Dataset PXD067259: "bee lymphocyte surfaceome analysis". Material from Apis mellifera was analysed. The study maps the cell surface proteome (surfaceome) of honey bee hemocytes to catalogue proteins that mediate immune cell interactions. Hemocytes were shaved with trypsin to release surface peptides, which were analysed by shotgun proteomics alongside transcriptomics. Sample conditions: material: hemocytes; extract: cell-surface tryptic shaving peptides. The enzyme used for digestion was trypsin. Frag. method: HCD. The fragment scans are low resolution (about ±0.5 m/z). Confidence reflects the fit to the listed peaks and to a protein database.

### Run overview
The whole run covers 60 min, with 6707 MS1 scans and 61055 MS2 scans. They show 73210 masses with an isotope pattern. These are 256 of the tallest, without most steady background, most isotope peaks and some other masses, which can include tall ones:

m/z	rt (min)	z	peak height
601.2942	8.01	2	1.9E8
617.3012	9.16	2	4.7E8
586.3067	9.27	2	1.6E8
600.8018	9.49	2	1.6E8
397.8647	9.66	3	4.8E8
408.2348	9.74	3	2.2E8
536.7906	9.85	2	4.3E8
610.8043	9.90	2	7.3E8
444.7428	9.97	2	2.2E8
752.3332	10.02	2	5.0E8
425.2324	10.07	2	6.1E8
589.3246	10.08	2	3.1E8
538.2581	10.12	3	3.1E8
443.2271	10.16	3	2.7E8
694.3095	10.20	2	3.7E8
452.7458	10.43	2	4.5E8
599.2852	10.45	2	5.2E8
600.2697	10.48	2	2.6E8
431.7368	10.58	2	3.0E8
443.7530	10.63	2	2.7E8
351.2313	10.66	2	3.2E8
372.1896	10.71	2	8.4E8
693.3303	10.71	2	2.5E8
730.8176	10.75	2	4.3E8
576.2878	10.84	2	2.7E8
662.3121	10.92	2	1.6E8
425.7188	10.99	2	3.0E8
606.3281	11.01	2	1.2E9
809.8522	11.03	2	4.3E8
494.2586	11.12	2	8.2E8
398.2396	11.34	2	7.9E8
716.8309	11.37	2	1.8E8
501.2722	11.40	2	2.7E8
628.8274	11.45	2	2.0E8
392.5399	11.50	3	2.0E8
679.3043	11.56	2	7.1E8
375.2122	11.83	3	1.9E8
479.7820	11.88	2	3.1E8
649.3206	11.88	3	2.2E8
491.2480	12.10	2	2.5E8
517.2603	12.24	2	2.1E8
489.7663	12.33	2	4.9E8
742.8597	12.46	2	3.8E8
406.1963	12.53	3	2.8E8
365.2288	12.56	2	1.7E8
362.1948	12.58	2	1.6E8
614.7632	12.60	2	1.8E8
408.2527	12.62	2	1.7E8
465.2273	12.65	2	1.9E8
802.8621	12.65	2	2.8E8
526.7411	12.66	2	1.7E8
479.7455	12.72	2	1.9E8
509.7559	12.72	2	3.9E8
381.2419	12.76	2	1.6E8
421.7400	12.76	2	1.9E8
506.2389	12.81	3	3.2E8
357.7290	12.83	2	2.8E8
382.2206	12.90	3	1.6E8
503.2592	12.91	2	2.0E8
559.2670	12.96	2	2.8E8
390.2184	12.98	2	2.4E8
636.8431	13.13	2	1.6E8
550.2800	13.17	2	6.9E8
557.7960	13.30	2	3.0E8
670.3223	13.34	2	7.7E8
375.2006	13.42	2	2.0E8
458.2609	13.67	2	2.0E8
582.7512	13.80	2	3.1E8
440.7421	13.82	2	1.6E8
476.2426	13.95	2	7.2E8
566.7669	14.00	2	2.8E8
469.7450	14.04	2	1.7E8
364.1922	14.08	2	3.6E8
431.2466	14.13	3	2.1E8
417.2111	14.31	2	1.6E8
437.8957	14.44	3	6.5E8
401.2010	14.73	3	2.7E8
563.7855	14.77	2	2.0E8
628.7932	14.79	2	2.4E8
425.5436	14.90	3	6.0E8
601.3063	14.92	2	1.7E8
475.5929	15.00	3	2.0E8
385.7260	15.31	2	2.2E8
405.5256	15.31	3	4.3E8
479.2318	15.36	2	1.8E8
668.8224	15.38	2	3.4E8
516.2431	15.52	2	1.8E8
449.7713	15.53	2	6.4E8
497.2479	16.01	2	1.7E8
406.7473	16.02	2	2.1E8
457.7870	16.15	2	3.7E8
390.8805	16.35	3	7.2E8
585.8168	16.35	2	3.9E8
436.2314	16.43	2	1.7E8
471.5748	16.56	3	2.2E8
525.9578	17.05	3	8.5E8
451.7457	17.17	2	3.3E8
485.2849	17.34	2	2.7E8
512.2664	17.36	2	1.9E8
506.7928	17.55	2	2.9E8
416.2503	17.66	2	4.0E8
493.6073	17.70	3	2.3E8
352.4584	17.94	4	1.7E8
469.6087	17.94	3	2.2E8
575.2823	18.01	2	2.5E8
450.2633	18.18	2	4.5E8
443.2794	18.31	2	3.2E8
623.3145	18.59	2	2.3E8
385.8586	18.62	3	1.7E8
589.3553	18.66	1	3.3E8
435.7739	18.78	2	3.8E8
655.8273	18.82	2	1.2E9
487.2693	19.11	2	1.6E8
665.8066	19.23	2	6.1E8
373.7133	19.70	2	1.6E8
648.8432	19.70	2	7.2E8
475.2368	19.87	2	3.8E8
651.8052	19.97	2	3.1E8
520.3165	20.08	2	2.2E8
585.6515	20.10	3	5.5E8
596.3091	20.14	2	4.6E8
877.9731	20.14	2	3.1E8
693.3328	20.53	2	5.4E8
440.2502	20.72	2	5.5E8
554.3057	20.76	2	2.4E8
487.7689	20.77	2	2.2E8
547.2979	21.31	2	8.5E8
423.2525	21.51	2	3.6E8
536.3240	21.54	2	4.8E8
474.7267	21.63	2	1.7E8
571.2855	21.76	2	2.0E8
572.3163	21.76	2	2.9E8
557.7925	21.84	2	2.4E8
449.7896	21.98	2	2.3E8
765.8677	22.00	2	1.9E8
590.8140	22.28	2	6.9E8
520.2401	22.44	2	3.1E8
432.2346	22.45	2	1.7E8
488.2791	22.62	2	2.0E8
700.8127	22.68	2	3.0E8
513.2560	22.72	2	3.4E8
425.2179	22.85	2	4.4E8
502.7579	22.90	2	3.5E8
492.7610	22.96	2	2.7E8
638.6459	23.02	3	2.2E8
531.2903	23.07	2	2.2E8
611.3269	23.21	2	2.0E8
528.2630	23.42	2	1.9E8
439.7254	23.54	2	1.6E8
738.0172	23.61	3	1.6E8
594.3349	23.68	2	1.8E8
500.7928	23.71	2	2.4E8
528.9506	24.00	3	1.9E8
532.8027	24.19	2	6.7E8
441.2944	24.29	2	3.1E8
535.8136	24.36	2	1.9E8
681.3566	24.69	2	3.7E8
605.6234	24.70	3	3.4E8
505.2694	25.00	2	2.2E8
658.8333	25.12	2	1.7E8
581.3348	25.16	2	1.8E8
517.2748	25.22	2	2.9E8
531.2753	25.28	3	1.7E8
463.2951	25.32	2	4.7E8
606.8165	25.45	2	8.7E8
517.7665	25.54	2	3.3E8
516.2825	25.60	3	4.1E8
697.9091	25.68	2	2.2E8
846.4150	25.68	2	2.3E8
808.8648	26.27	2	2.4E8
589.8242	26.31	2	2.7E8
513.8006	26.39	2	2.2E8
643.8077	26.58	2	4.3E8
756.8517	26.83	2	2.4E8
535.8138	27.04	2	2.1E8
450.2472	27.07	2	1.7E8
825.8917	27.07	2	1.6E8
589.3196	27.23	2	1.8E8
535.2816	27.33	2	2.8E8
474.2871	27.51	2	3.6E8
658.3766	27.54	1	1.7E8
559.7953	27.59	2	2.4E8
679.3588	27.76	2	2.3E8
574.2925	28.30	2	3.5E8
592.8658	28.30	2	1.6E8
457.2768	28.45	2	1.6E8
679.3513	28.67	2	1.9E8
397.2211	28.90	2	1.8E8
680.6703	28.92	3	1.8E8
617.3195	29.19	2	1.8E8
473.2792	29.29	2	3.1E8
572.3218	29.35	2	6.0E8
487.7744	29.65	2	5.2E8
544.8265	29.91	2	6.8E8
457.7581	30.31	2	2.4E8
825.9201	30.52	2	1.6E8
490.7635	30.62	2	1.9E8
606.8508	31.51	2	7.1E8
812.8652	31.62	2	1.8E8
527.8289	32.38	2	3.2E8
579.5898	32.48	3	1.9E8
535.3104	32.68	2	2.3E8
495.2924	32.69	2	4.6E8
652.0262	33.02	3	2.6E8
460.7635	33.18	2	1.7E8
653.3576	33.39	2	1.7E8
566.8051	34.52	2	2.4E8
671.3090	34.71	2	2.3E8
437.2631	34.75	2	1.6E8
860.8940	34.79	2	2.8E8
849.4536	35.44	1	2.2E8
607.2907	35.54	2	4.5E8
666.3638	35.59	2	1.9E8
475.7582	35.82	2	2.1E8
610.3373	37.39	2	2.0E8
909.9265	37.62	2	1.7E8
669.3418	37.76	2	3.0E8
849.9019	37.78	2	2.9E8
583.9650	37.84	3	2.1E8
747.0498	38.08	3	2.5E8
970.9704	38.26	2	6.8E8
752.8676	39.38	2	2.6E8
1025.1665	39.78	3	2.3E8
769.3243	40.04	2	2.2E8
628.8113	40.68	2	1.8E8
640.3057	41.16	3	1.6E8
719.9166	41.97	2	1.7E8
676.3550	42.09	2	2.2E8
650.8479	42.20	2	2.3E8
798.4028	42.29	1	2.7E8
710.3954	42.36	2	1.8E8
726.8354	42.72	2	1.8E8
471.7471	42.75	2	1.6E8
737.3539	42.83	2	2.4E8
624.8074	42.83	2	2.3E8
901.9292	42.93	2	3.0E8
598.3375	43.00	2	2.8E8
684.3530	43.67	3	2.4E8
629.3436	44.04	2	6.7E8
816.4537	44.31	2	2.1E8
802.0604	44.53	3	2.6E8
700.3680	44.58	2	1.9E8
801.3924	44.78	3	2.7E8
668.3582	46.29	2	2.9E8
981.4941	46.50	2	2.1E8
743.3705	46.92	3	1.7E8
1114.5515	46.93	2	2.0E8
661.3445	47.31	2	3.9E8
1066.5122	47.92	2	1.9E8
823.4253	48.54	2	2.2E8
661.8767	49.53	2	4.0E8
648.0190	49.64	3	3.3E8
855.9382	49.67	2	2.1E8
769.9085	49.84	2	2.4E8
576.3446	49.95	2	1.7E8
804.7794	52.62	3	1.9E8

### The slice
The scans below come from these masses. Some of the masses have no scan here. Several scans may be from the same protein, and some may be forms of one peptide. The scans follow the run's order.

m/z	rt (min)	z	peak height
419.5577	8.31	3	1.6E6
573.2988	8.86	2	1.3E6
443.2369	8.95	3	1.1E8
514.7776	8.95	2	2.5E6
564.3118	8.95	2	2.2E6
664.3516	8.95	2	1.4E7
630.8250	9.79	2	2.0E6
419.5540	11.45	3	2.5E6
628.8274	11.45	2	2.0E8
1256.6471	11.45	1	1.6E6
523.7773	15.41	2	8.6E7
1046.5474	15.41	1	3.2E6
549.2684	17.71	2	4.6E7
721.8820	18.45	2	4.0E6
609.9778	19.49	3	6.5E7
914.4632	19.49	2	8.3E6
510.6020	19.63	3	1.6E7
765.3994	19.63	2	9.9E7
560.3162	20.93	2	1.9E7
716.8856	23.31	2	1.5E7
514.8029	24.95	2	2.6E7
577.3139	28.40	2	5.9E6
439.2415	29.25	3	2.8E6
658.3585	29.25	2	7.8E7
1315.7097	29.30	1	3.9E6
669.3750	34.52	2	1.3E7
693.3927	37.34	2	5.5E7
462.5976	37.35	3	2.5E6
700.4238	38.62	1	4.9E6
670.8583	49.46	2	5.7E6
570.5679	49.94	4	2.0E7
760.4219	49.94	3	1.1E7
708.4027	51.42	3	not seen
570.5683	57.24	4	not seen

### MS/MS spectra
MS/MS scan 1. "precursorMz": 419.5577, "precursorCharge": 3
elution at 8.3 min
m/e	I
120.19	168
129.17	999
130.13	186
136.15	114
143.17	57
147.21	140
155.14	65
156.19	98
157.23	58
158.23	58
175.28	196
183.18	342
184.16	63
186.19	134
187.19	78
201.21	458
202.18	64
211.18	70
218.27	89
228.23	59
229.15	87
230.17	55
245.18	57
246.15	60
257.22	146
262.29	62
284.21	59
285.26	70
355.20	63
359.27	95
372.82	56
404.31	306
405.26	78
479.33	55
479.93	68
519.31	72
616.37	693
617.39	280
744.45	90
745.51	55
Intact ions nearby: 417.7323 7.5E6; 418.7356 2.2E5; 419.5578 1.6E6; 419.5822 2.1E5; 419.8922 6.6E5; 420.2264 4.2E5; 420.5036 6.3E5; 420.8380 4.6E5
Assignment: EVAGGVKPDAASR (confidence 0.99)
Protein: Apolipophorins (LOC408961, A0A7M7SQ18)
Peak labels: {"175.28": "y1", "201.21": "a2", "211.18": "b2-H2O", "229.15": "b2", "245.18": "y2-NH3", "257.22": "b6^2", "262.29": "y2", "372.82": "y7^2", "404.31": "y4", "405.26": "y4 isotope", "479.33": "y10^2", "519.31": "y5", "616.37": "y6", "617.39": "y6 isotope", "744.45": "y7", "745.51": "y7 isotope"}

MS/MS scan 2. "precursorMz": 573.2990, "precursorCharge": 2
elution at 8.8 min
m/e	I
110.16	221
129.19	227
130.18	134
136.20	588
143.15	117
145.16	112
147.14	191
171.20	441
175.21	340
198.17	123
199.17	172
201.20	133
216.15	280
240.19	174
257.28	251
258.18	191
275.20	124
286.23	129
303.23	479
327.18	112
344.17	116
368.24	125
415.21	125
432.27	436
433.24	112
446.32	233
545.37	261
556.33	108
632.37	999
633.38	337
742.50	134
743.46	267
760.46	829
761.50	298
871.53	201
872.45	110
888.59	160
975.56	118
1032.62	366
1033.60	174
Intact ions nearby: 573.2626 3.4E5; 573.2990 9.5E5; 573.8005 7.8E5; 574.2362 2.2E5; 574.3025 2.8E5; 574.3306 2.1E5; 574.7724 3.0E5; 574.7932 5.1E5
Assignment: LGSQQSIEQR (confidence 0.99)
Protein: Apolipophorins (LOC408961, A0A7M7SQ18)
Peak labels: {"143.15": "a2", "171.20": "b2", "175.21": "y1", "240.19": "b3-H2O", "258.18": "b3", "286.23": "y2-NH3", "303.23": "y2", "368.24": "b4-H2O", "415.21": "y3-NH3", "432.27": "y3", "433.24": "y3 isotope", "545.37": "y4", "632.37": "y5", "633.38": "y5 isotope", "742.50": "y6-H2O", "743.46": "y6-NH3", "760.46": "y6", "761.50": "y6 isotope", "871.53": "y7-NH3", "872.45": "y7-NH3 isotope", "888.59": "y7", "975.56": "y8", "1032.62": "y9", "1033.60": "y9 isotope"}

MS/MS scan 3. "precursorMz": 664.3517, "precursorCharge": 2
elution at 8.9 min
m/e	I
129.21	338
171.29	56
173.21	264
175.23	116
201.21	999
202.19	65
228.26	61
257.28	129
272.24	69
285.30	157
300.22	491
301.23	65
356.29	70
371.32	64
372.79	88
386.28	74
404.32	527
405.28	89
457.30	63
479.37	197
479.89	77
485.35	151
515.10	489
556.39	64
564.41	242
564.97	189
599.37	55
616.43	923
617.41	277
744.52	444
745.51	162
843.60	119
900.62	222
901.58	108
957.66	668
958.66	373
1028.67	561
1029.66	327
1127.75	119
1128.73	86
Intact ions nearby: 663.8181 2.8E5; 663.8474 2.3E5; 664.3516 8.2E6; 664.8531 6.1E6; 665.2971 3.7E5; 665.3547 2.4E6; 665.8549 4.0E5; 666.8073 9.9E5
Compared with scan 1, this peptide measures about 71.04 Da heavier. The peaks in common include that scan's y1, y4, y6, y7, y7^2 and y10^2. Shifted by that mass: that scan's b2 to 300.22 (b3 here).
Assignment: AEVAGGVKPDAASR (confidence 0.99)
Protein: Apolipophorins (LOC408961, A0A7M7SQ18)
Peak labels: {"173.21": "a2", "175.23": "y1", "201.21": "b2", "272.24": "a3", "300.22": "b3", "371.32": "b4", "372.79": "y7^2", "386.28": "y4-H2O", "404.32": "y4", "405.28": "y4 isotope", "457.30": "a6", "479.37": "y10^2", "485.35": "b6", "515.10": "y11^2", "556.39": "a7", "564.41": "y12^2", "599.37": "y6-NH3", "616.43": "y6", "617.41": "y6 isotope", "744.52": "y7", "745.51": "y7 isotope", "843.60": "y8", "900.62": "y9", "901.58": "y9 isotope", "957.66": "y10", "958.66": "y10 isotope", "1028.67": "y11", "1029.66": "y11 isotope", "1127.75": "y12", "1128.73": "y12 isotope"}

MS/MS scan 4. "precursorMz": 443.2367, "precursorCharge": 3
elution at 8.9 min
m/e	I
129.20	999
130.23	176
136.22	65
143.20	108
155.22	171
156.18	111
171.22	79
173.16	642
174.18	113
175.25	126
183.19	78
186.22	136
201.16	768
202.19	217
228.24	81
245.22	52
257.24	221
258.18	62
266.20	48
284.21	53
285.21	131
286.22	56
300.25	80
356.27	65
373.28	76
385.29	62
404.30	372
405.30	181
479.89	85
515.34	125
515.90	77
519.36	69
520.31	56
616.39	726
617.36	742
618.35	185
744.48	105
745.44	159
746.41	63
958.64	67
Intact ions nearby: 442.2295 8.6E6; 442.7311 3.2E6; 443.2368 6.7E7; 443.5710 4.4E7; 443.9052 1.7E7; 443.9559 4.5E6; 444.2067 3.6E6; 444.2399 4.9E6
The same neutral mass as scan 3, at another charge and at about the same time. Recurring here: that scan's b2, b3, y1, y4, y6 and y7.
Assignment: AEVAGGVKPDAASR (confidence 0.99)
Protein: Apolipophorins (LOC408961, A0A7M7SQ18)
Peak labels: {"173.16": "a2", "175.25": "y1", "183.19": "b2-H2O", "186.22": "b4^2", "201.16": "b2", "245.22": "y2-NH3", "300.25": "b3", "404.30": "y4", "519.36": "y5", "616.39": "y6", "744.48": "y7"}

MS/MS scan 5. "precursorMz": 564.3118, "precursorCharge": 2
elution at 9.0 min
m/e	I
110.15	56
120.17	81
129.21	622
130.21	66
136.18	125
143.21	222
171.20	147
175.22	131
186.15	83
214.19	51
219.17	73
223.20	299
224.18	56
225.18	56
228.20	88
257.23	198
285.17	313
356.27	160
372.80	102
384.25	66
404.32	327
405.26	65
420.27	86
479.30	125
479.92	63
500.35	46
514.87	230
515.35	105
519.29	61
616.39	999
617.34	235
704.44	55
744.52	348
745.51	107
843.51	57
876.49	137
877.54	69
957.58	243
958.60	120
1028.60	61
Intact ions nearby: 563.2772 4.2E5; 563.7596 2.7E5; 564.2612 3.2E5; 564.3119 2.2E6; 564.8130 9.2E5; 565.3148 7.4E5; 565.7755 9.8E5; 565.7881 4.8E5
Against scan 1, the neutral mass is about 129.04 Da lighter. Shared peaks include that scan's y1, y4, y5, y6, y7, y7^2 and y10^2.
Assignment: VAGGVKPDAASR (confidence 0.99)
Protein: Apolipophorins (LOC408961, A0A7M7SQ18)
Peak labels: {"143.21": "a2", "171.20": "b2", "175.22": "y1", "228.20": "b3", "257.23": "a4", "285.17": "b4", "356.27": "a5", "372.80": "y7^2", "384.25": "b5", "404.32": "y4", "405.26": "y4 isotope", "479.30": "y10^2", "514.87": "y11^2", "519.29": "y5", "616.39": "y6", "617.34": "y6 isotope", "744.52": "y7", "745.51": "y7 isotope", "843.51": "y8", "957.58": "y10", "958.60": "y10 isotope", "1028.60": "y11"}

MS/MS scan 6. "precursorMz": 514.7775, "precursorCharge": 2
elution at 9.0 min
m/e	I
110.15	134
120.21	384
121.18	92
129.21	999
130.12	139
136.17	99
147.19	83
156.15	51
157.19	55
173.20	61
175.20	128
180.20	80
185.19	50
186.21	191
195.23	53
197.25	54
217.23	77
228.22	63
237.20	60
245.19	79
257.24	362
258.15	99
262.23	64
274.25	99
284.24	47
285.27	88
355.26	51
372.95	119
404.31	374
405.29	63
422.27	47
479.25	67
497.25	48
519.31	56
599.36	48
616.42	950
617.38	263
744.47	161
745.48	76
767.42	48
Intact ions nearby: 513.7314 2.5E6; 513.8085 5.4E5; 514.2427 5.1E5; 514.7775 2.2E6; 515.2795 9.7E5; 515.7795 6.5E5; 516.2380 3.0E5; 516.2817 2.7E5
Relative to scan 5, the neutral mass is about 99.07 Da lighter. The two peak together, so the shorter may have broken off the longer in the ion source. Recurring here: that scan's y1, y4, y5, y6, y7, y7^2 and y10^2. Shifted by that mass: scan 5's b3 to 129.21 (b2 here), b4 to 186.21 (b3 here), b5 to 285.27 (b4 here).
Assignment: AGGVKPDAASR (confidence 0.99)
Protein: Apolipophorins (LOC408961, A0A7M7SQ18)
Peak labels: {"129.21": "b2", "157.19": "y1-H2O", "175.20": "y1", "186.21": "b3", "245.19": "y2-NH3", "257.24": "a4", "262.23": "y2", "285.27": "b4", "372.95": "y7^2", "404.31": "y4", "405.29": "y4 isotope", "422.27": "y8^2", "479.25": "y10^2", "519.31": "y5", "599.36": "y6-NH3", "616.42": "y6", "617.38": "y6 isotope", "744.47": "y7", "745.48": "y7 isotope", "767.42": "b9"}

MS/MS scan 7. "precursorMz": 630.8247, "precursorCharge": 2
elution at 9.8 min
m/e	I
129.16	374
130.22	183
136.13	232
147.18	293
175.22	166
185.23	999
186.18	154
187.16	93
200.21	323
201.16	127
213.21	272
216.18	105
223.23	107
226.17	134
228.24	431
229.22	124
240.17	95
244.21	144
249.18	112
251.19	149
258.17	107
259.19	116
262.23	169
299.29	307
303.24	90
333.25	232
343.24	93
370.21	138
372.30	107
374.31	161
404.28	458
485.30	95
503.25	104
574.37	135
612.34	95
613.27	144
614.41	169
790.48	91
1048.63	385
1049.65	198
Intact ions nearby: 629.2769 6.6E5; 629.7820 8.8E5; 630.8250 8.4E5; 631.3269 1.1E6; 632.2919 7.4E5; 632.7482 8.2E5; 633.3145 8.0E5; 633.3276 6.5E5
Assignment: LVSGNTDAEAGVK (confidence 0.99)
Protein: Apolipophorins (LOC408961, A0A7M7SQ18)
Peak labels: {"129.16": "y1-H2O", "147.18": "y1", "185.23": "a2", "213.21": "b2", "228.24": "y2-H2O", "303.24": "y3", "374.31": "y4", "485.30": "y5-H2O", "503.25": "y5", "574.37": "y6", "790.48": "y8", "1048.63": "y11", "1049.65": "y11 isotope"}

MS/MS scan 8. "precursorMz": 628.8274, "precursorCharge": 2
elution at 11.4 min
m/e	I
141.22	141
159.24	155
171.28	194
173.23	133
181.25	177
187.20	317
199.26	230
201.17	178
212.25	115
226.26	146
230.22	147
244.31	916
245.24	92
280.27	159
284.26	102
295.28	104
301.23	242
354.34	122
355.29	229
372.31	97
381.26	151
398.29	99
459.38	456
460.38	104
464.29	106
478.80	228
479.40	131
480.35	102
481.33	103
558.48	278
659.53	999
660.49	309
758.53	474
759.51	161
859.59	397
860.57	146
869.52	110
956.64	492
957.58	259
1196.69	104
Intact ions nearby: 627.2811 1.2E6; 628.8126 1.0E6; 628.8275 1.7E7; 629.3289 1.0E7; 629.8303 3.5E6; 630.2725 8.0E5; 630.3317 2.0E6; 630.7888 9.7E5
Assignment: ADNPTVTVSQPK (confidence 0.99)
Protein: Apolipophorins (LOC408961, A0A7M7SQ18)
Peak labels: {"159.24": "a2", "187.20": "b2", "226.26": "y2-H2O", "244.31": "y2", "284.26": "b3-NH3", "301.23": "b3", "354.34": "y3-H2O", "355.29": "y3-NH3", "372.31": "y3", "381.26": "b4-NH3", "398.29": "b4", "459.38": "y4", "460.38": "y4 isotope", "478.80": "y9^2", "481.33": "b5-H2O", "558.48": "y5", "659.53": "y6", "660.49": "y6 isotope", "758.53": "y7", "759.51": "y7 isotope", "859.59": "y8", "860.57": "y8 isotope", "956.64": "y9", "957.58": "y9 isotope"}

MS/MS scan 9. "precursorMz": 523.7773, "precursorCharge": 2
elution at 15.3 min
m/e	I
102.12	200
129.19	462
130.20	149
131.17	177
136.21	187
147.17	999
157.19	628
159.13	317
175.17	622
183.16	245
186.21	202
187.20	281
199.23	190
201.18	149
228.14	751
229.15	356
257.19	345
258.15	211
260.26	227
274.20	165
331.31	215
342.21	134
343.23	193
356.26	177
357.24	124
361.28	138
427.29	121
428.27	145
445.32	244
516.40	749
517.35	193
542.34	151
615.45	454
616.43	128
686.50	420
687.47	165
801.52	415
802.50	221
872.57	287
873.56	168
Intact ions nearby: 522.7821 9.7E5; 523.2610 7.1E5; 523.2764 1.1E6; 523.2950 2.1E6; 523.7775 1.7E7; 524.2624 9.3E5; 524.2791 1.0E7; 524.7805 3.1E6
Assignment: SSADAVANALK (confidence 0.99)
Protein: Apolipophorins (LOC408961, A0A7M7SQ18)
Peak labels: {"129.19": "y1-H2O", "147.17": "y1 or a2", "157.19": "b2-H2O", "175.17": "b2", "228.14": "b3-H2O", "260.26": "y2", "331.31": "y3", "343.23": "b4-H2O", "361.28": "b4", "427.29": "y4-H2O", "428.27": "y4-NH3", "445.32": "y4", "516.40": "y5", "517.35": "y5 isotope", "615.45": "y6", "616.43": "y6 isotope", "686.50": "y7", "687.47": "y7 isotope", "801.52": "y8", "802.50": "y8 isotope", "872.57": "y9", "873.56": "y9 isotope"}

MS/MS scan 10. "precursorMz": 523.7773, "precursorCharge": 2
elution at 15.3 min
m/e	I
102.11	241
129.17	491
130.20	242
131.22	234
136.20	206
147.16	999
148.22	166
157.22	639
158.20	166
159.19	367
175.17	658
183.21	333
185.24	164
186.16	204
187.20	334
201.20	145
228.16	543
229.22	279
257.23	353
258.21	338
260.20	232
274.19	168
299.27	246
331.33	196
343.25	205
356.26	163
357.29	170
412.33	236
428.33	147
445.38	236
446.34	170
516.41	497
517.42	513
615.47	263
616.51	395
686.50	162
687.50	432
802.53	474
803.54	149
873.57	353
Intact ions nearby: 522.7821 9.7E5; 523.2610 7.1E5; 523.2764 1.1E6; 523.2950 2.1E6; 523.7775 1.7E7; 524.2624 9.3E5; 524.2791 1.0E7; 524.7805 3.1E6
Same precursor as scan 9 and at about the same time. Recurring here: that scan's b2, y2, y3, y4, y5, y6 and y7.
Assignment: SSADAVANALK (confidence 0.99)
Protein: Apolipophorins (LOC408961, A0A7M7SQ18)
Peak labels: {"129.17": "y1-H2O", "147.16": "y1 or a2", "157.22": "b2-H2O", "175.17": "b2", "228.16": "b3-H2O", "260.20": "y2", "331.33": "y3", "343.25": "b4-H2O", "428.33": "y4-NH3", "445.38": "y4", "516.41": "y5", "615.47": "y6", "686.50": "y7"}

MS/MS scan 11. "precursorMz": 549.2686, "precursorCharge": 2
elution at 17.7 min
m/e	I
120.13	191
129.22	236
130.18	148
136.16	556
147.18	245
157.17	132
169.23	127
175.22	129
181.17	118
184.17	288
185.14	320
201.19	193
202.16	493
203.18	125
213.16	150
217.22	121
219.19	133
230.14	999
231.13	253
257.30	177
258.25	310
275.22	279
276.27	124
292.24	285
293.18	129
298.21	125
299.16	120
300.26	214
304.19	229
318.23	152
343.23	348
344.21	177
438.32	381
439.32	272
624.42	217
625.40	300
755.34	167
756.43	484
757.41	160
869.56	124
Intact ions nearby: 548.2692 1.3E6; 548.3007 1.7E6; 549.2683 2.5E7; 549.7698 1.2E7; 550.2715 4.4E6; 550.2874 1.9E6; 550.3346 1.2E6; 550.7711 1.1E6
Assignment: NDIMSVYQK (confidence 0.99)
Protein: Apolipophorins (LOC408961, A0A7M7SQ18)
Peak labels: {"136.16": "imm. Y", "147.18": "y1", "202.16": "a2", "213.16": "b2-NH3", "230.14": "b2", "257.30": "y2-H2O", "258.25": "y2-NH3", "275.22": "y2", "343.23": "b3", "438.32": "y3", "624.42": "y5", "755.34": "y6"}

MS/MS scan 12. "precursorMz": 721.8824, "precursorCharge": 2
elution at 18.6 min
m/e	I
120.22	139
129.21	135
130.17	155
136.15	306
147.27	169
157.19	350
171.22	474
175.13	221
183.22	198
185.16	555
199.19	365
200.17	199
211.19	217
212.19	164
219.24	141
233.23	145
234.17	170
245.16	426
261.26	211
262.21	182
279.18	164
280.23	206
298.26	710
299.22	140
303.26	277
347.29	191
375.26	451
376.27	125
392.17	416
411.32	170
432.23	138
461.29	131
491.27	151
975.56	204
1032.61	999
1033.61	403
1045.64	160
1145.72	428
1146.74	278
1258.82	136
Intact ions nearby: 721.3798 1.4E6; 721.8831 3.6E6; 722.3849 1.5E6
Against scan 2, the neutral mass is about 297.17 Da heavier. Recurring here: scan 2's y1, y2, y3, y8 and y9.
Assignment: SPLLGSQQSIEQR (confidence 0.99)
Protein: Apolipophorins (LOC408961, A0A7M7SQ18)
Peak labels: {"157.19": "a2", "175.13": "y1", "185.16": "b2", "280.23": "b3-H2O", "298.26": "b3", "303.26": "y2", "411.32": "b4", "432.23": "y3", "975.56": "y8", "1032.61": "y9", "1033.61": "y9 isotope", "1145.72": "y10", "1146.74": "y10 isotope", "1258.82": "y11"}

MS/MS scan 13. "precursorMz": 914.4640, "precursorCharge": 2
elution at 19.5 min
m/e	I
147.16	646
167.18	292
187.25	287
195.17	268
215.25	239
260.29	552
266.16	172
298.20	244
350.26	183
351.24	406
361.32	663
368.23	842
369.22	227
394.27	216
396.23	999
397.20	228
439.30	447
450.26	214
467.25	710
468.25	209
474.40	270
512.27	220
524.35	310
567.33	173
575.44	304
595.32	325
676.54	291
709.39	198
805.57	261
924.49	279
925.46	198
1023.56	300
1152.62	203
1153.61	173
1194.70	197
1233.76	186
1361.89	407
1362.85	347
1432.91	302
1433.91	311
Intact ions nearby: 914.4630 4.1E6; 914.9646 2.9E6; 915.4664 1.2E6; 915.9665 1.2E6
Assignment: SNGHAGANTNVETTLTLK (confidence 0.99)
Protein: Apolipophorins (LOC408961, A0A7M7SQ18)
Peak labels: {"147.16": "y1", "260.29": "y2", "361.32": "y3", "368.23": "a4", "396.23": "b4", "397.20": "b4 isotope", "439.30": "a5", "450.26": "b5-NH3", "467.25": "b5", "468.25": "b5 isotope", "474.40": "y4", "512.27": "b11^2", "524.35": "b6", "567.33": "a7", "575.44": "y5", "595.32": "b7", "676.54": "y6", "709.39": "b8", "805.57": "y7", "924.49": "b10", "925.46": "b10 isotope", "1023.56": "b11", "1152.62": "b12", "1153.61": "b12 isotope", "1233.76": "y11", "1361.89": "y13", "1362.85": "y13 isotope", "1432.91": "y14", "1433.91": "y14 isotope"}

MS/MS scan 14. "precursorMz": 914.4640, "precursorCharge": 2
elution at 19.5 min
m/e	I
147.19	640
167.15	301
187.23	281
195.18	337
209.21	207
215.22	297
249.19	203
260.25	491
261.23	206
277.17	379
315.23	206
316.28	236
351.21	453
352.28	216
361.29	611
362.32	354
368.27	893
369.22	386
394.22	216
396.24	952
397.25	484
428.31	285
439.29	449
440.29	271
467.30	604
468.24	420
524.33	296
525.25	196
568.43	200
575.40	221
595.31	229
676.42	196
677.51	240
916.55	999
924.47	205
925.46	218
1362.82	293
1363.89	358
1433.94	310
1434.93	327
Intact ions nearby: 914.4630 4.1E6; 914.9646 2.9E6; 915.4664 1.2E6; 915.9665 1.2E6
The same precursor as scan 13 and at about the same time. Shared peaks include scan 13's b6, b7, b10, y1, y2, y3, y5 and y6.
Assignment: SNGHAGANTNVETTLTLK (confidence 0.99)
Protein: Apolipophorins (LOC408961, A0A7M7SQ18)
Peak labels: {"147.19": "y1", "260.25": "y2", "361.29": "y3", "368.27": "a4", "396.24": "b4", "439.29": "a5", "467.30": "b5", "524.33": "b6", "575.40": "y5", "595.31": "b7", "676.42": "y6", "924.47": "b10"}

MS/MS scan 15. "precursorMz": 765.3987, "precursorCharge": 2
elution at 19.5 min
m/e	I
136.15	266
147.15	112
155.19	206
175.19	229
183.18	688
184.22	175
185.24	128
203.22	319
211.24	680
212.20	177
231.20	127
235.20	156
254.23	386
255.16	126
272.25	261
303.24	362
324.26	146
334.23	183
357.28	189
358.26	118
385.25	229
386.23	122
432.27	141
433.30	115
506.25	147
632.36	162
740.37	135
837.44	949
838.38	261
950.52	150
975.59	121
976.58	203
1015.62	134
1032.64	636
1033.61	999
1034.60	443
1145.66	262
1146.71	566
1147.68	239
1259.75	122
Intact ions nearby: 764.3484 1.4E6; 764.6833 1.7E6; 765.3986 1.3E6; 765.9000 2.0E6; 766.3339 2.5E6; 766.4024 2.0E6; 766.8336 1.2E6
Against scan 12, the neutral mass is about 87.03 Da heavier. The peaks in common include scan 12's y2, y3, y8, y9 and y10. Shifted by that mass: scan 12's b2 to 272.25 (b3 here), b3 to 385.25 (b4 here).
Assignment: SSPLLGSQQSIEQR (confidence 0.99)
Protein: Apolipophorins (LOC408961, A0A7M7SQ18)
Peak labels: {"147.15": "a2", "175.19": "y1 or b2", "254.23": "b3-H2O", "272.25": "b3", "303.24": "y2", "357.28": "a4", "385.25": "b4", "432.27": "y3", "632.36": "y5", "975.59": "y8", "1015.62": "y9-NH3", "1032.64": "y9", "1145.66": "y10"}

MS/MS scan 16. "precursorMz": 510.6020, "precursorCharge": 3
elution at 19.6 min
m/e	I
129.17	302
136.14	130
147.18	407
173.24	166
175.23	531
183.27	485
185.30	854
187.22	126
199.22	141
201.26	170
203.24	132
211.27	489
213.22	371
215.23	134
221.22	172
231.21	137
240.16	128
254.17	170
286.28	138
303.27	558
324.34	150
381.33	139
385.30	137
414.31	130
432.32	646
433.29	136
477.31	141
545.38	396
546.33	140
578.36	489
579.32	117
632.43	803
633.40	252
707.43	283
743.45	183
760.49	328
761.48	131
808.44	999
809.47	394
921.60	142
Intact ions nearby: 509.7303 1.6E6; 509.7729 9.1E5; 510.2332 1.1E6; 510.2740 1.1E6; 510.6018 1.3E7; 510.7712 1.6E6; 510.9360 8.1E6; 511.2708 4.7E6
The same neutral mass as scan 15, at another charge and at about the same time. Recurring here: that scan's b4, y2, y3 and y5.
Assignment: SSPLLGSQQSIEQR (confidence 0.99)
Protein: Apolipophorins (LOC408961, A0A7M7SQ18)
Peak labels: {"147.18": "a2", "175.23": "y1", "254.17": "b3-H2O", "286.28": "y2-NH3", "303.27": "y2", "385.30": "b4", "414.31": "y3-H2O", "432.32": "y3", "433.29": "y3 isotope", "545.38": "y4", "546.33": "y4 isotope", "632.43": "y5", "633.40": "y5 isotope", "743.45": "y6-NH3", "760.49": "y6", "761.48": "y6 isotope"}

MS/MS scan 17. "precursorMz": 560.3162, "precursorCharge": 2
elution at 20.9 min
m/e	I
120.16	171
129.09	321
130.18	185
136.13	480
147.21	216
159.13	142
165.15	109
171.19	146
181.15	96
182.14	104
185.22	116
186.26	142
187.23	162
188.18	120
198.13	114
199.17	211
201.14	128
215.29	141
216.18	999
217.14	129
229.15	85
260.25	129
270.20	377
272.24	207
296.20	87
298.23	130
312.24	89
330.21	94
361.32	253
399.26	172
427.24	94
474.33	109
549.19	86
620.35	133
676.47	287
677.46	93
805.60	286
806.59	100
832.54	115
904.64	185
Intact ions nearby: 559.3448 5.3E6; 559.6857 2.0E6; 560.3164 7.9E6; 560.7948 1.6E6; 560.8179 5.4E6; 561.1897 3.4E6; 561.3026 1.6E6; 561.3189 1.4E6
Relative to scan 13, the neutral mass is about 708.30 Da lighter. Shared peaks include scan 13's y1, y2, y3, y4, y6 and y7. Moved by the same mass: that scan's b10 to 216.18 (b2 here).
Assignment: TNVETTLTLK (confidence 0.99)
Protein: Apolipophorins (LOC408961, A0A7M7SQ18)
Peak labels: {"129.09": "y1-H2O", "147.21": "y1", "198.13": "b2-H2O", "199.17": "b2-NH3", "216.18": "b2", "260.25": "y2", "298.23": "b3-NH3", "361.32": "y3", "427.24": "b4-NH3", "474.33": "y4", "676.47": "y6", "677.46": "y6 isotope", "805.60": "y7", "806.59": "y7 isotope", "832.54": "a8", "904.64": "y8"}

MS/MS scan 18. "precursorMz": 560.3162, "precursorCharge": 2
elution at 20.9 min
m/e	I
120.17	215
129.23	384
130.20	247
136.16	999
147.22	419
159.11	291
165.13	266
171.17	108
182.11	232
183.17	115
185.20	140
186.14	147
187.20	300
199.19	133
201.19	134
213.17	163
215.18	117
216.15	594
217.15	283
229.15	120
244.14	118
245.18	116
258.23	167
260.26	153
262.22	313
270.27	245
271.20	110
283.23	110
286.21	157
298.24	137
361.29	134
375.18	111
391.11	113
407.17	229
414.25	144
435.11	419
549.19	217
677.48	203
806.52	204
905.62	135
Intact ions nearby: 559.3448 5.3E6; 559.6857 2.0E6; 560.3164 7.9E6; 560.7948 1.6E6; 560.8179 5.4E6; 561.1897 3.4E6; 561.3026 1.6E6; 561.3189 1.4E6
The same precursor as scan 17 and at about the same time. Recurring here: scan 17's b2, y1, y2 and y3.
Assignment: TNVETTLTLK (confidence 0.70)
Protein: Apolipophorins (LOC408961, A0A7M7SQ18), if the peptide is right
Peak labels: {"129.23": "y1-H2O", "147.22": "y1", "199.19": "b2-NH3", "216.15": "b2", "260.26": "y2", "298.24": "b3-NH3", "361.29": "y3"}

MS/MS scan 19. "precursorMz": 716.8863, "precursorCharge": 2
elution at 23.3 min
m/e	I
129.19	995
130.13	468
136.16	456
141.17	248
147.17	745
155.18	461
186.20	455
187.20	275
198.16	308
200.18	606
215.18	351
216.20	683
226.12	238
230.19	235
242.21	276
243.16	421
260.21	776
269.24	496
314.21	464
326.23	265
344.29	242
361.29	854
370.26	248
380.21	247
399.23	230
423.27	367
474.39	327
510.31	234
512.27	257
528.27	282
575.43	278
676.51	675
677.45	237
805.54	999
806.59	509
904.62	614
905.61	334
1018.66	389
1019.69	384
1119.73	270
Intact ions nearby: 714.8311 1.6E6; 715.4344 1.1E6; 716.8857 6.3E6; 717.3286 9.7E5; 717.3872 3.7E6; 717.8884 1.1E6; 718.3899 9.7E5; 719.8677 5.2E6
Against scan 17, this peptide measures about 313.14 Da heavier. Recurring here: scan 17's y1, y2, y3, y4, y6, y7 and y8.
Assignment: AGANTNVETTLTLK (confidence 0.99)
Protein: Apolipophorins (LOC408961, A0A7M7SQ18)
Peak labels: {"129.19": "b2 or y1-H2O", "147.17": "y1", "200.18": "b3", "242.21": "y2-H2O", "260.21": "y2", "314.21": "b4", "344.29": "y3-NH3", "361.29": "y3", "474.39": "y4", "512.27": "b6-NH3", "575.43": "y5", "676.51": "y6", "677.45": "y6 isotope", "805.54": "y7", "806.59": "y7 isotope", "904.62": "y8", "905.61": "y8 isotope", "1018.66": "y9", "1119.73": "y10"}

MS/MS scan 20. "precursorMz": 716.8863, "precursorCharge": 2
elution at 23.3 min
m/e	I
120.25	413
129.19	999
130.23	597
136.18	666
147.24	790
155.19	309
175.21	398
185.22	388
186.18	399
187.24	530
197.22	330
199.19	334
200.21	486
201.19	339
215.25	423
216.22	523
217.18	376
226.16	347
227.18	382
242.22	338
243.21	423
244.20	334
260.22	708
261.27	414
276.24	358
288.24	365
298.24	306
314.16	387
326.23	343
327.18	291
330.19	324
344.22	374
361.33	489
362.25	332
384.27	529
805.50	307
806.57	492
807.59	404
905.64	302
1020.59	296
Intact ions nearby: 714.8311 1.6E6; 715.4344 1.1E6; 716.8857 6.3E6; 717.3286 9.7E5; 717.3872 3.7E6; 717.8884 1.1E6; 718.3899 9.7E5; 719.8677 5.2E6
Same precursor as scan 19 and at about the same time. Shared peaks include that scan's b3, b4, y1, y2, y3 and y7.
Assignment: AGANTNVETTLTLK (confidence 0.99)
Protein: Apolipophorins (LOC408961, A0A7M7SQ18)
Peak labels: {"129.19": "b2", "147.24": "y1", "200.21": "b3", "242.22": "y2-H2O", "260.22": "y2", "314.16": "b4", "361.33": "y3", "805.50": "y7"}

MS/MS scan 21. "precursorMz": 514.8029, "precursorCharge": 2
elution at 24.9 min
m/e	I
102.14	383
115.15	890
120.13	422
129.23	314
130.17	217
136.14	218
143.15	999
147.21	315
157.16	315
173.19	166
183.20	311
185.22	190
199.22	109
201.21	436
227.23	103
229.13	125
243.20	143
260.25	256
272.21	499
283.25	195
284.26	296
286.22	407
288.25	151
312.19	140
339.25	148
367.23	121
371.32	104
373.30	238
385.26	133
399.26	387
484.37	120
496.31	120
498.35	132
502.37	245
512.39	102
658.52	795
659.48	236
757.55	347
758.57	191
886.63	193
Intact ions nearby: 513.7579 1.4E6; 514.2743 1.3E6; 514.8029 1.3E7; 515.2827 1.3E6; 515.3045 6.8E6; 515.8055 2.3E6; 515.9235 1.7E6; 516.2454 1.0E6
Assignment: AAEVGVELIK (confidence 0.99)
Protein: Apolipophorins (LOC408961, A0A7M7SQ18)
Peak labels: {"115.15": "a2", "129.23": "y1-H2O", "143.15": "b2", "147.21": "y1", "243.20": "y2-NH3", "260.25": "y2", "272.21": "b3", "371.32": "b4", "373.30": "y3", "484.37": "y4-H2O", "502.37": "y4", "658.52": "y6", "659.48": "y6 isotope", "757.55": "y7", "758.57": "y7 isotope", "886.63": "y8"}

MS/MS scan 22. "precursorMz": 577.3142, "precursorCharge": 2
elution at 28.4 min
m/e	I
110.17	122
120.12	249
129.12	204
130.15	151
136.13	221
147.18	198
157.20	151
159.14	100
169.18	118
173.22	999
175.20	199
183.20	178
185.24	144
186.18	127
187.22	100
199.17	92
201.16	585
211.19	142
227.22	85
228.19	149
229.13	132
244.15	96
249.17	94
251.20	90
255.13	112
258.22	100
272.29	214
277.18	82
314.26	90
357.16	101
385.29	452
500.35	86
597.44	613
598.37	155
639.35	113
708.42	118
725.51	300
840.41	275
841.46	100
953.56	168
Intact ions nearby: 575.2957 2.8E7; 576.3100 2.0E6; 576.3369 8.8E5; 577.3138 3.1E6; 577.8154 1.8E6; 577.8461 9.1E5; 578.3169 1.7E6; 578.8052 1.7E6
Assignment: SLLDQPDLPR (confidence 0.99)
Protein: Apolipophorins (LOC408961, A0A7M7SQ18)
Peak labels: {"157.20": "y1-H2O", "173.22": "a2", "175.20": "y1", "183.20": "b2-H2O", "201.16": "b2", "272.29": "y2", "314.26": "b3", "385.29": "y3", "500.35": "y4", "597.44": "y5", "598.37": "y5 isotope", "708.42": "y6-NH3", "725.51": "y6", "840.41": "y7", "841.46": "y7 isotope", "953.56": "y8"}

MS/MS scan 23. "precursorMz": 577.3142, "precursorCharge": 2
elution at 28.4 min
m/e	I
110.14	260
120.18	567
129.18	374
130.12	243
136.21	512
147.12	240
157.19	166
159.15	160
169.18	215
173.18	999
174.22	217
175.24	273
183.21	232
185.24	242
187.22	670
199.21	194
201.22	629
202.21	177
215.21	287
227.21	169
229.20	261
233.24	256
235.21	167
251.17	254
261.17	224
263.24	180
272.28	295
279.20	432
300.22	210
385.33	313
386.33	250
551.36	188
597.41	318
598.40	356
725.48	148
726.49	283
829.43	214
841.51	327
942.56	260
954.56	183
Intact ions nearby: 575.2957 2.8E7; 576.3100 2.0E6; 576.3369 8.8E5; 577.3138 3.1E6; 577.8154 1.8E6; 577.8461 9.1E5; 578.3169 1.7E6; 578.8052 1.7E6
Same precursor as scan 22 and at about the same time. Shared peaks include that scan's b2, y1, y2, y3, y5 and y6.
Assignment: SLLDQPDLPR (confidence 0.99)
Protein: Apolipophorins (LOC408961, A0A7M7SQ18)
Peak labels: {"157.19": "y1-H2O", "173.18": "a2", "175.24": "y1", "183.21": "b2-H2O", "201.22": "b2", "272.28": "y2", "385.33": "y3", "597.41": "y5", "725.48": "y6"}

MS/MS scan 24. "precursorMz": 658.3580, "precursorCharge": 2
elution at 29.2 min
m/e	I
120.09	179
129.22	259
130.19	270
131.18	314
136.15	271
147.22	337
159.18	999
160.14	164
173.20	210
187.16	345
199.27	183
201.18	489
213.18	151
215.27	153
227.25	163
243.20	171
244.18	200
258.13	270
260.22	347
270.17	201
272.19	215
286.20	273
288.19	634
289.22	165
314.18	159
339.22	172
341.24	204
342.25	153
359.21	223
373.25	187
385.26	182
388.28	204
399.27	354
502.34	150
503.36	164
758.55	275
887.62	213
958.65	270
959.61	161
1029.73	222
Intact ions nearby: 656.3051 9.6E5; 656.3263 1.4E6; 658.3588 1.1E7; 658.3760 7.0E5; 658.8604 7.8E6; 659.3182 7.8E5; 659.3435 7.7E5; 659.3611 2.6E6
Compared with scan 21, this peptide measures about 287.11 Da heavier. Recurring here: scan 21's y1, y3 and y4.
Assignment: TGEAAEVGVELIK (confidence 0.99)
Protein: Apolipophorins (LOC408961, A0A7M7SQ18)
Peak labels: {"129.22": "y1-H2O", "130.19": "y1-NH3", "131.18": "a2", "147.22": "y1", "159.18": "b2", "243.20": "y2-NH3", "260.22": "y2 or a3", "270.17": "b3-H2O", "288.19": "b3", "341.24": "b4-H2O", "359.21": "b4", "373.25": "y3", "502.34": "y4"}

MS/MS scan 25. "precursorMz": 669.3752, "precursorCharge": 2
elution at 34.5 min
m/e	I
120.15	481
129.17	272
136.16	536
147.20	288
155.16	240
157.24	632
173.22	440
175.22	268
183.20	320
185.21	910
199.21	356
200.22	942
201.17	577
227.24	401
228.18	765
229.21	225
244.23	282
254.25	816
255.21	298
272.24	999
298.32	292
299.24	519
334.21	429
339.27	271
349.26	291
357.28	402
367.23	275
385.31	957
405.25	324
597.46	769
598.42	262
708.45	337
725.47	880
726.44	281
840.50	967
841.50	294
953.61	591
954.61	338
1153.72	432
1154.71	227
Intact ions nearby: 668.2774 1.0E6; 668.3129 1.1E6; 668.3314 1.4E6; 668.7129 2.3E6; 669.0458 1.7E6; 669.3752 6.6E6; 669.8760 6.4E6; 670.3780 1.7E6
Compared with scan 22, the neutral mass is about 184.12 Da heavier. Recurring here: scan 22's y1, y5, y6, y7 and y8.
Assignment: IASLLDQPDLPR (confidence 0.99)
Protein: Apolipophorins (LOC408961, A0A7M7SQ18)
Peak labels: {"157.24": "a2", "175.22": "y1", "185.21": "b2", "244.23": "a3", "254.25": "b3-H2O or y2-H2O", "272.24": "y2 or b3", "357.28": "a4", "367.23": "b4-H2O or y3-H2O", "385.31": "y3 or b4", "597.46": "y5", "598.42": "y5 isotope", "725.47": "y6", "726.44": "y6 isotope", "840.50": "y7", "841.50": "y7 isotope", "953.61": "y8", "954.61": "y8 isotope", "1153.72": "y10", "1154.71": "y10 isotope"}

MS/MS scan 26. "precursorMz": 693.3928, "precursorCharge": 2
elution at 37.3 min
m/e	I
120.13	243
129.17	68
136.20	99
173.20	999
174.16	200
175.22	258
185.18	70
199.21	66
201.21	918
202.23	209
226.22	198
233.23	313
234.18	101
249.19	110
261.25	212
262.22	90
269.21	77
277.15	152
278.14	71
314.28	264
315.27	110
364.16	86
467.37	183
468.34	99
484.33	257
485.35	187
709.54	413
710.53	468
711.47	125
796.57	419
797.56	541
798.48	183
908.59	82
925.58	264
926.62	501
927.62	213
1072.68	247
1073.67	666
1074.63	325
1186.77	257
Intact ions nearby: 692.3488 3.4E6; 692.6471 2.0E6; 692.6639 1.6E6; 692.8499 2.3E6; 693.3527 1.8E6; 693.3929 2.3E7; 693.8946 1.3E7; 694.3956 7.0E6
Assignment: SIIFESPQPVLR (confidence 0.99)
Protein: Apolipophorins (LOC408961, A0A7M7SQ18)
Peak labels: {"120.13": "imm. F", "173.20": "a2", "175.22": "y1", "201.21": "b2", "314.28": "b3", "467.37": "y4-NH3", "484.33": "y4", "709.54": "y6", "796.57": "y7", "908.59": "y8-NH3", "925.58": "y8", "1072.68": "y9"}

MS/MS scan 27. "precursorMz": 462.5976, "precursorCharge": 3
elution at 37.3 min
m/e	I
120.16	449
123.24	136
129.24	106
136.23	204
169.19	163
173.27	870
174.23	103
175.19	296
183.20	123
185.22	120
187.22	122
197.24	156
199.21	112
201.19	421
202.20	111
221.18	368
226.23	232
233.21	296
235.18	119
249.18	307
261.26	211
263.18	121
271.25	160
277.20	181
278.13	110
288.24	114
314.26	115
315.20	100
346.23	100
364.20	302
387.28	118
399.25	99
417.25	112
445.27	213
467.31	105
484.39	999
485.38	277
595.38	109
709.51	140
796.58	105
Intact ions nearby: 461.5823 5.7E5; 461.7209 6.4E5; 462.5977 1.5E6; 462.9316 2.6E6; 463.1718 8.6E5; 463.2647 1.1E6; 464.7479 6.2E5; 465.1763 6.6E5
The same neutral mass as scan 26, in a different charge state and at about the same time. Recurring here: scan 26's b2, b3, y1, y4, y6 and y7.
Assignment: SIIFESPQPVLR (confidence 0.99)
Protein: Apolipophorins (LOC408961, A0A7M7SQ18)
Peak labels: {"120.16": "imm. F", "173.27": "a2", "175.19": "y1", "183.20": "b2-H2O", "201.19": "b2", "271.25": "y2-NH3", "288.24": "y2", "314.26": "b3", "387.28": "y3", "467.31": "y4-NH3", "484.39": "y4", "485.38": "y4 isotope", "595.38": "y5-NH3", "709.51": "y6", "796.58": "y7"}

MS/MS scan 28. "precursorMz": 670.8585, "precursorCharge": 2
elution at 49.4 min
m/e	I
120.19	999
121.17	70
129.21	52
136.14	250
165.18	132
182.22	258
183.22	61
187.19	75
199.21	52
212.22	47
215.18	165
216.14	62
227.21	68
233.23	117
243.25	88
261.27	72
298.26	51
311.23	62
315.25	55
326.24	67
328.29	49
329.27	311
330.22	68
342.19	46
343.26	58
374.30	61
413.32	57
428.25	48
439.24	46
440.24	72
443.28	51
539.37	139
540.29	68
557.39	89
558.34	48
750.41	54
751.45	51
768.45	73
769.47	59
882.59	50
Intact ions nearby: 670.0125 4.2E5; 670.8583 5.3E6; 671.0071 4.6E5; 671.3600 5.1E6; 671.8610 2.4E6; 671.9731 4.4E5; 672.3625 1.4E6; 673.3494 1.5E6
Assignment: ELTNVQTLLFY (confidence 0.90)
Protein: Apolipophorins (LOC408961, A0A7M7SQ18)
Peak labels: {"120.19": "imm. F", "136.14": "imm. Y", "165.18": "y1-NH3", "182.22": "y1", "215.18": "a2", "243.25": "b2", "311.23": "y2-H2O", "326.24": "b3-H2O", "329.27": "y2", "440.24": "b4-H2O", "539.37": "b5-H2O", "557.39": "b5", "768.45": "b7-H2O", "882.59": "b8-NH3"}

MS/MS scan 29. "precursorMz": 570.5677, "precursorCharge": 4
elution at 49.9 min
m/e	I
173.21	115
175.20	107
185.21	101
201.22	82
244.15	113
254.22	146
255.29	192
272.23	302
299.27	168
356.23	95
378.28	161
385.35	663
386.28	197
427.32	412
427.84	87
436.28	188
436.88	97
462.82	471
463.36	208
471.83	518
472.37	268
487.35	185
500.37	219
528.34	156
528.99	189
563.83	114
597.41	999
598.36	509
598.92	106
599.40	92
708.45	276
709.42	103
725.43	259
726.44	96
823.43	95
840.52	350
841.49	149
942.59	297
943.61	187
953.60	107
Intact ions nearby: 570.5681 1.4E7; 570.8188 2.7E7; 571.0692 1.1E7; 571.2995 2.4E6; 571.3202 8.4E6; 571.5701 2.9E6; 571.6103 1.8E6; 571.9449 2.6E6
Against scan 25, the neutral mass is about 941.51 Da heavier. Recurring here: that scan's y1, y5, y6, y7 and y8.
Assignment: HVHLPSVTAIASLLDQPDLPR (confidence 0.99)
Protein: Apolipophorins (LOC408961, A0A7M7SQ18)
Peak labels: {"175.20": "y1", "244.15": "b4^2", "254.22": "y2-H2O", "272.23": "y2", "299.27": "y5^2", "356.23": "b3-H2O", "385.35": "y3", "386.28": "y3 isotope", "436.28": "b8^2", "471.83": "b9^2", "487.35": "b4", "500.37": "y4", "528.34": "b10^2", "563.83": "b11^2", "597.41": "y5", "598.36": "y5 isotope", "708.45": "y6-NH3", "709.42": "y6-NH3 isotope", "725.43": "y6", "726.44": "y6 isotope", "823.43": "y7-NH3", "840.52": "y7", "841.49": "y7 isotope", "942.59": "b9", "943.61": "b9 isotope", "953.60": "y8"}

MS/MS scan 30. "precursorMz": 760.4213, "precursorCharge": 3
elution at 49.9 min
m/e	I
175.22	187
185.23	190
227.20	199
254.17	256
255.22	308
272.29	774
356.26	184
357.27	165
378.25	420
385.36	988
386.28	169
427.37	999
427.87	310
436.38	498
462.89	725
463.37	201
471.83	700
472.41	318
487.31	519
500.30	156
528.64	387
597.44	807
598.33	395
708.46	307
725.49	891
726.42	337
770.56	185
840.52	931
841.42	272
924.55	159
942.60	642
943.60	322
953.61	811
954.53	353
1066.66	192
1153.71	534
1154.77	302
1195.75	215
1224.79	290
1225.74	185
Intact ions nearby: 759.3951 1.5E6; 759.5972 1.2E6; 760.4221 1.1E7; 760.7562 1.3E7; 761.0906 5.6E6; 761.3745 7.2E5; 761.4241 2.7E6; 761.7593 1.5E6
The same neutral mass as scan 29, in a different charge state and at about the same time. The peaks in common include scan 29's y1, y2, y3, y4, y5, y6, y7 and y8.
Assignment: HVHLPSVTAIASLLDQPDLPR (confidence 0.99)
Protein: Apolipophorins (LOC408961, A0A7M7SQ18)
Peak labels: {"175.22": "y1", "254.17": "y2-H2O", "272.29": "y2", "356.26": "b3-H2O", "385.36": "y3", "386.28": "y3 isotope", "436.38": "b8^2", "471.83": "b9^2", "487.31": "b4", "500.30": "y4", "528.64": "b10^2", "597.44": "y5", "598.33": "y5 isotope", "725.49": "y6", "726.42": "y6 isotope", "770.56": "b7", "840.52": "y7", "841.42": "y7 isotope", "924.55": "b9-H2O", "942.60": "b9", "943.60": "b9 isotope", "953.61": "y8", "954.53": "y8 isotope", "1066.66": "y9", "1153.71": "y10", "1154.77": "y10 isotope", "1195.75": "b12-H2O", "1224.79": "y11", "1225.74": "y11 isotope"}

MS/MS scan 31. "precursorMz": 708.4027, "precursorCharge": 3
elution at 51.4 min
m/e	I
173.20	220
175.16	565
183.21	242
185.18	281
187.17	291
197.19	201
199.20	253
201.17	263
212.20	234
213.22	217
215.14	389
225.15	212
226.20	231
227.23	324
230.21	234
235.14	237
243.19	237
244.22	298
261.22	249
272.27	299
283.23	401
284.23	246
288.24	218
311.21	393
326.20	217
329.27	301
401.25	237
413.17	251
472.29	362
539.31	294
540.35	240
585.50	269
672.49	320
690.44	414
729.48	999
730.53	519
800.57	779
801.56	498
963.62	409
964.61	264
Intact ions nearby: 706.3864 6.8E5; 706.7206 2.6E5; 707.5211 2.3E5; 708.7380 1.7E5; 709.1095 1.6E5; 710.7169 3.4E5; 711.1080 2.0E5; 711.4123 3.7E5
Assignment: ELTNVQTLLFYAGSLALIR with an M+1 precursor (confidence 0.99)
Protein: Apolipophorins (LOC408961, A0A7M7SQ18)
Peak labels: {"175.16": "y1", "201.17": "y3^2", "215.14": "a2", "225.15": "b2-H2O", "243.19": "b2", "288.24": "y2", "326.20": "b3-H2O", "401.25": "y3", "472.29": "y4", "539.31": "b5-H2O", "585.50": "y5", "672.49": "y6", "729.48": "y7", "730.53": "y7 isotope", "800.57": "y8", "801.56": "y8 isotope", "963.62": "y9", "964.61": "y9 isotope"}

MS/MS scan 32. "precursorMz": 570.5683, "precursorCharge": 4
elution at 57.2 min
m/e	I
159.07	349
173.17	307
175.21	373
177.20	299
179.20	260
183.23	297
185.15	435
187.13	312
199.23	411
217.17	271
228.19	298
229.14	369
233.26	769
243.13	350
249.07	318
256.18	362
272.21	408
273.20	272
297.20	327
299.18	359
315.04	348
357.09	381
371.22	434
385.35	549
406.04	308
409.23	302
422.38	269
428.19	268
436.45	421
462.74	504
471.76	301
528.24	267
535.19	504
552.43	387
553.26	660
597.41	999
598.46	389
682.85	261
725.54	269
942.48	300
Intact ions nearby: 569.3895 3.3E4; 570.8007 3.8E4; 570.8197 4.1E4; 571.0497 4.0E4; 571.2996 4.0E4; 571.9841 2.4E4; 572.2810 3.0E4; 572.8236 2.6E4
The same neutral mass as scan 30, in a different charge state, but 7 min later. Shared peaks include scan 30's b9, b9^2, b10^2, y1, y2, y3, y5 and y6.
Assignment: HVHLPSVTAIASLLDQPDLPR (confidence 0.90)
Protein: Apolipophorins (LOC408961, A0A7M7SQ18)
Peak labels: {"175.21": "y1", "272.21": "y2", "385.35": "y3", "436.45": "b8^2", "471.76": "b9^2", "528.24": "b10^2", "597.41": "y5", "598.46": "y5 isotope", "725.54": "y6", "942.48": "b9"}

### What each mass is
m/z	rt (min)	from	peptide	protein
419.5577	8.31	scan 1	EVAGGVKPDAASR	Apolipophorins (A0A7M7SQ18)
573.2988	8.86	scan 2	LGSQQSIEQR	Apolipophorins (A0A7M7SQ18)
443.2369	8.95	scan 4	AEVAGGVKPDAASR	Apolipophorins (A0A7M7SQ18)
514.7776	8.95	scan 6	AGGVKPDAASR	Apolipophorins (A0A7M7SQ18)
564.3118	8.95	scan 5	VAGGVKPDAASR	Apolipophorins (A0A7M7SQ18)
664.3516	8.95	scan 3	AEVAGGVKPDAASR	Apolipophorins (A0A7M7SQ18)
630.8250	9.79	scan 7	LVSGNTDAEAGVK	Apolipophorins (A0A7M7SQ18)
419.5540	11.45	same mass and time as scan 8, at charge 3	ADNPTVTVSQPK	Apolipophorins (A0A7M7SQ18)
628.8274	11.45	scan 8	ADNPTVTVSQPK	Apolipophorins (A0A7M7SQ18)
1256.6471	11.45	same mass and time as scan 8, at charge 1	ADNPTVTVSQPK	Apolipophorins (A0A7M7SQ18)
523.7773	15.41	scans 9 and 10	SSADAVANALK	Apolipophorins (A0A7M7SQ18)
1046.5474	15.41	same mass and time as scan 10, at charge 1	SSADAVANALK	Apolipophorins (A0A7M7SQ18)
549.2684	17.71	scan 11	NDIMSVYQK	Apolipophorins (A0A7M7SQ18)
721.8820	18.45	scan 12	SPLLGSQQSIEQR	Apolipophorins (A0A7M7SQ18)
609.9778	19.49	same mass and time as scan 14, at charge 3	SNGHAGANTNVETTLTLK	Apolipophorins (A0A7M7SQ18)
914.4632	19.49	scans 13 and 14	SNGHAGANTNVETTLTLK	Apolipophorins (A0A7M7SQ18)
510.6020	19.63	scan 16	SSPLLGSQQSIEQR	Apolipophorins (A0A7M7SQ18)
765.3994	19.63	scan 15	SSPLLGSQQSIEQR	Apolipophorins (A0A7M7SQ18)
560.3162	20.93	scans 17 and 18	TNVETTLTLK	Apolipophorins (A0A7M7SQ18)
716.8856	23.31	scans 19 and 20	AGANTNVETTLTLK	Apolipophorins (A0A7M7SQ18)
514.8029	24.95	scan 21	AAEVGVELIK	Apolipophorins (A0A7M7SQ18)
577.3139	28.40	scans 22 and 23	SLLDQPDLPR	Apolipophorins (A0A7M7SQ18)
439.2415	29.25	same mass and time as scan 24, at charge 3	TGEAAEVGVELIK	Apolipophorins (A0A7M7SQ18)
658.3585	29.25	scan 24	TGEAAEVGVELIK	Apolipophorins (A0A7M7SQ18)
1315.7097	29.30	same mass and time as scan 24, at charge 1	TGEAAEVGVELIK	Apolipophorins (A0A7M7SQ18)
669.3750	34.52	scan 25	IASLLDQPDLPR	Apolipophorins (A0A7M7SQ18)
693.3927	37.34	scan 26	SIIFESPQPVLR	Apolipophorins (A0A7M7SQ18)
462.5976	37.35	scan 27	SIIFESPQPVLR	Apolipophorins (A0A7M7SQ18)
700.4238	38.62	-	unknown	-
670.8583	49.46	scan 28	ELTNVQTLLFY	Apolipophorins (A0A7M7SQ18)
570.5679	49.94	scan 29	HVHLPSVTAIASLLDQPDLPR	Apolipophorins (A0A7M7SQ18)
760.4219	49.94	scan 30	HVHLPSVTAIASLLDQPDLPR	Apolipophorins (A0A7M7SQ18)
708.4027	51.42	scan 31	ELTNVQTLLFYAGSLALIR with an M+1 precursor	Apolipophorins (A0A7M7SQ18)
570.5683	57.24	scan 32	HVHLPSVTAIASLLDQPDLPR	Apolipophorins (A0A7M7SQ18)

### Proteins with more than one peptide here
- Scans 1, 2, 3, 4, 5, 6, 7, 8, 9, 10, 11, 12, 13, 14, 15, 16, 17, 19, 20, 21, 22, 23, 24, 25, 26, 27, 28, 29, 30, 31 and 32: 22 peptides of Apolipophorins (LOC408961, A0A7M7SQ18). These scans cover residues 200-226, 247-264, 268-302, 306-319, 333-341, 362-374 and 377-416 of its 3382 residues. Scan 18 may belong here too.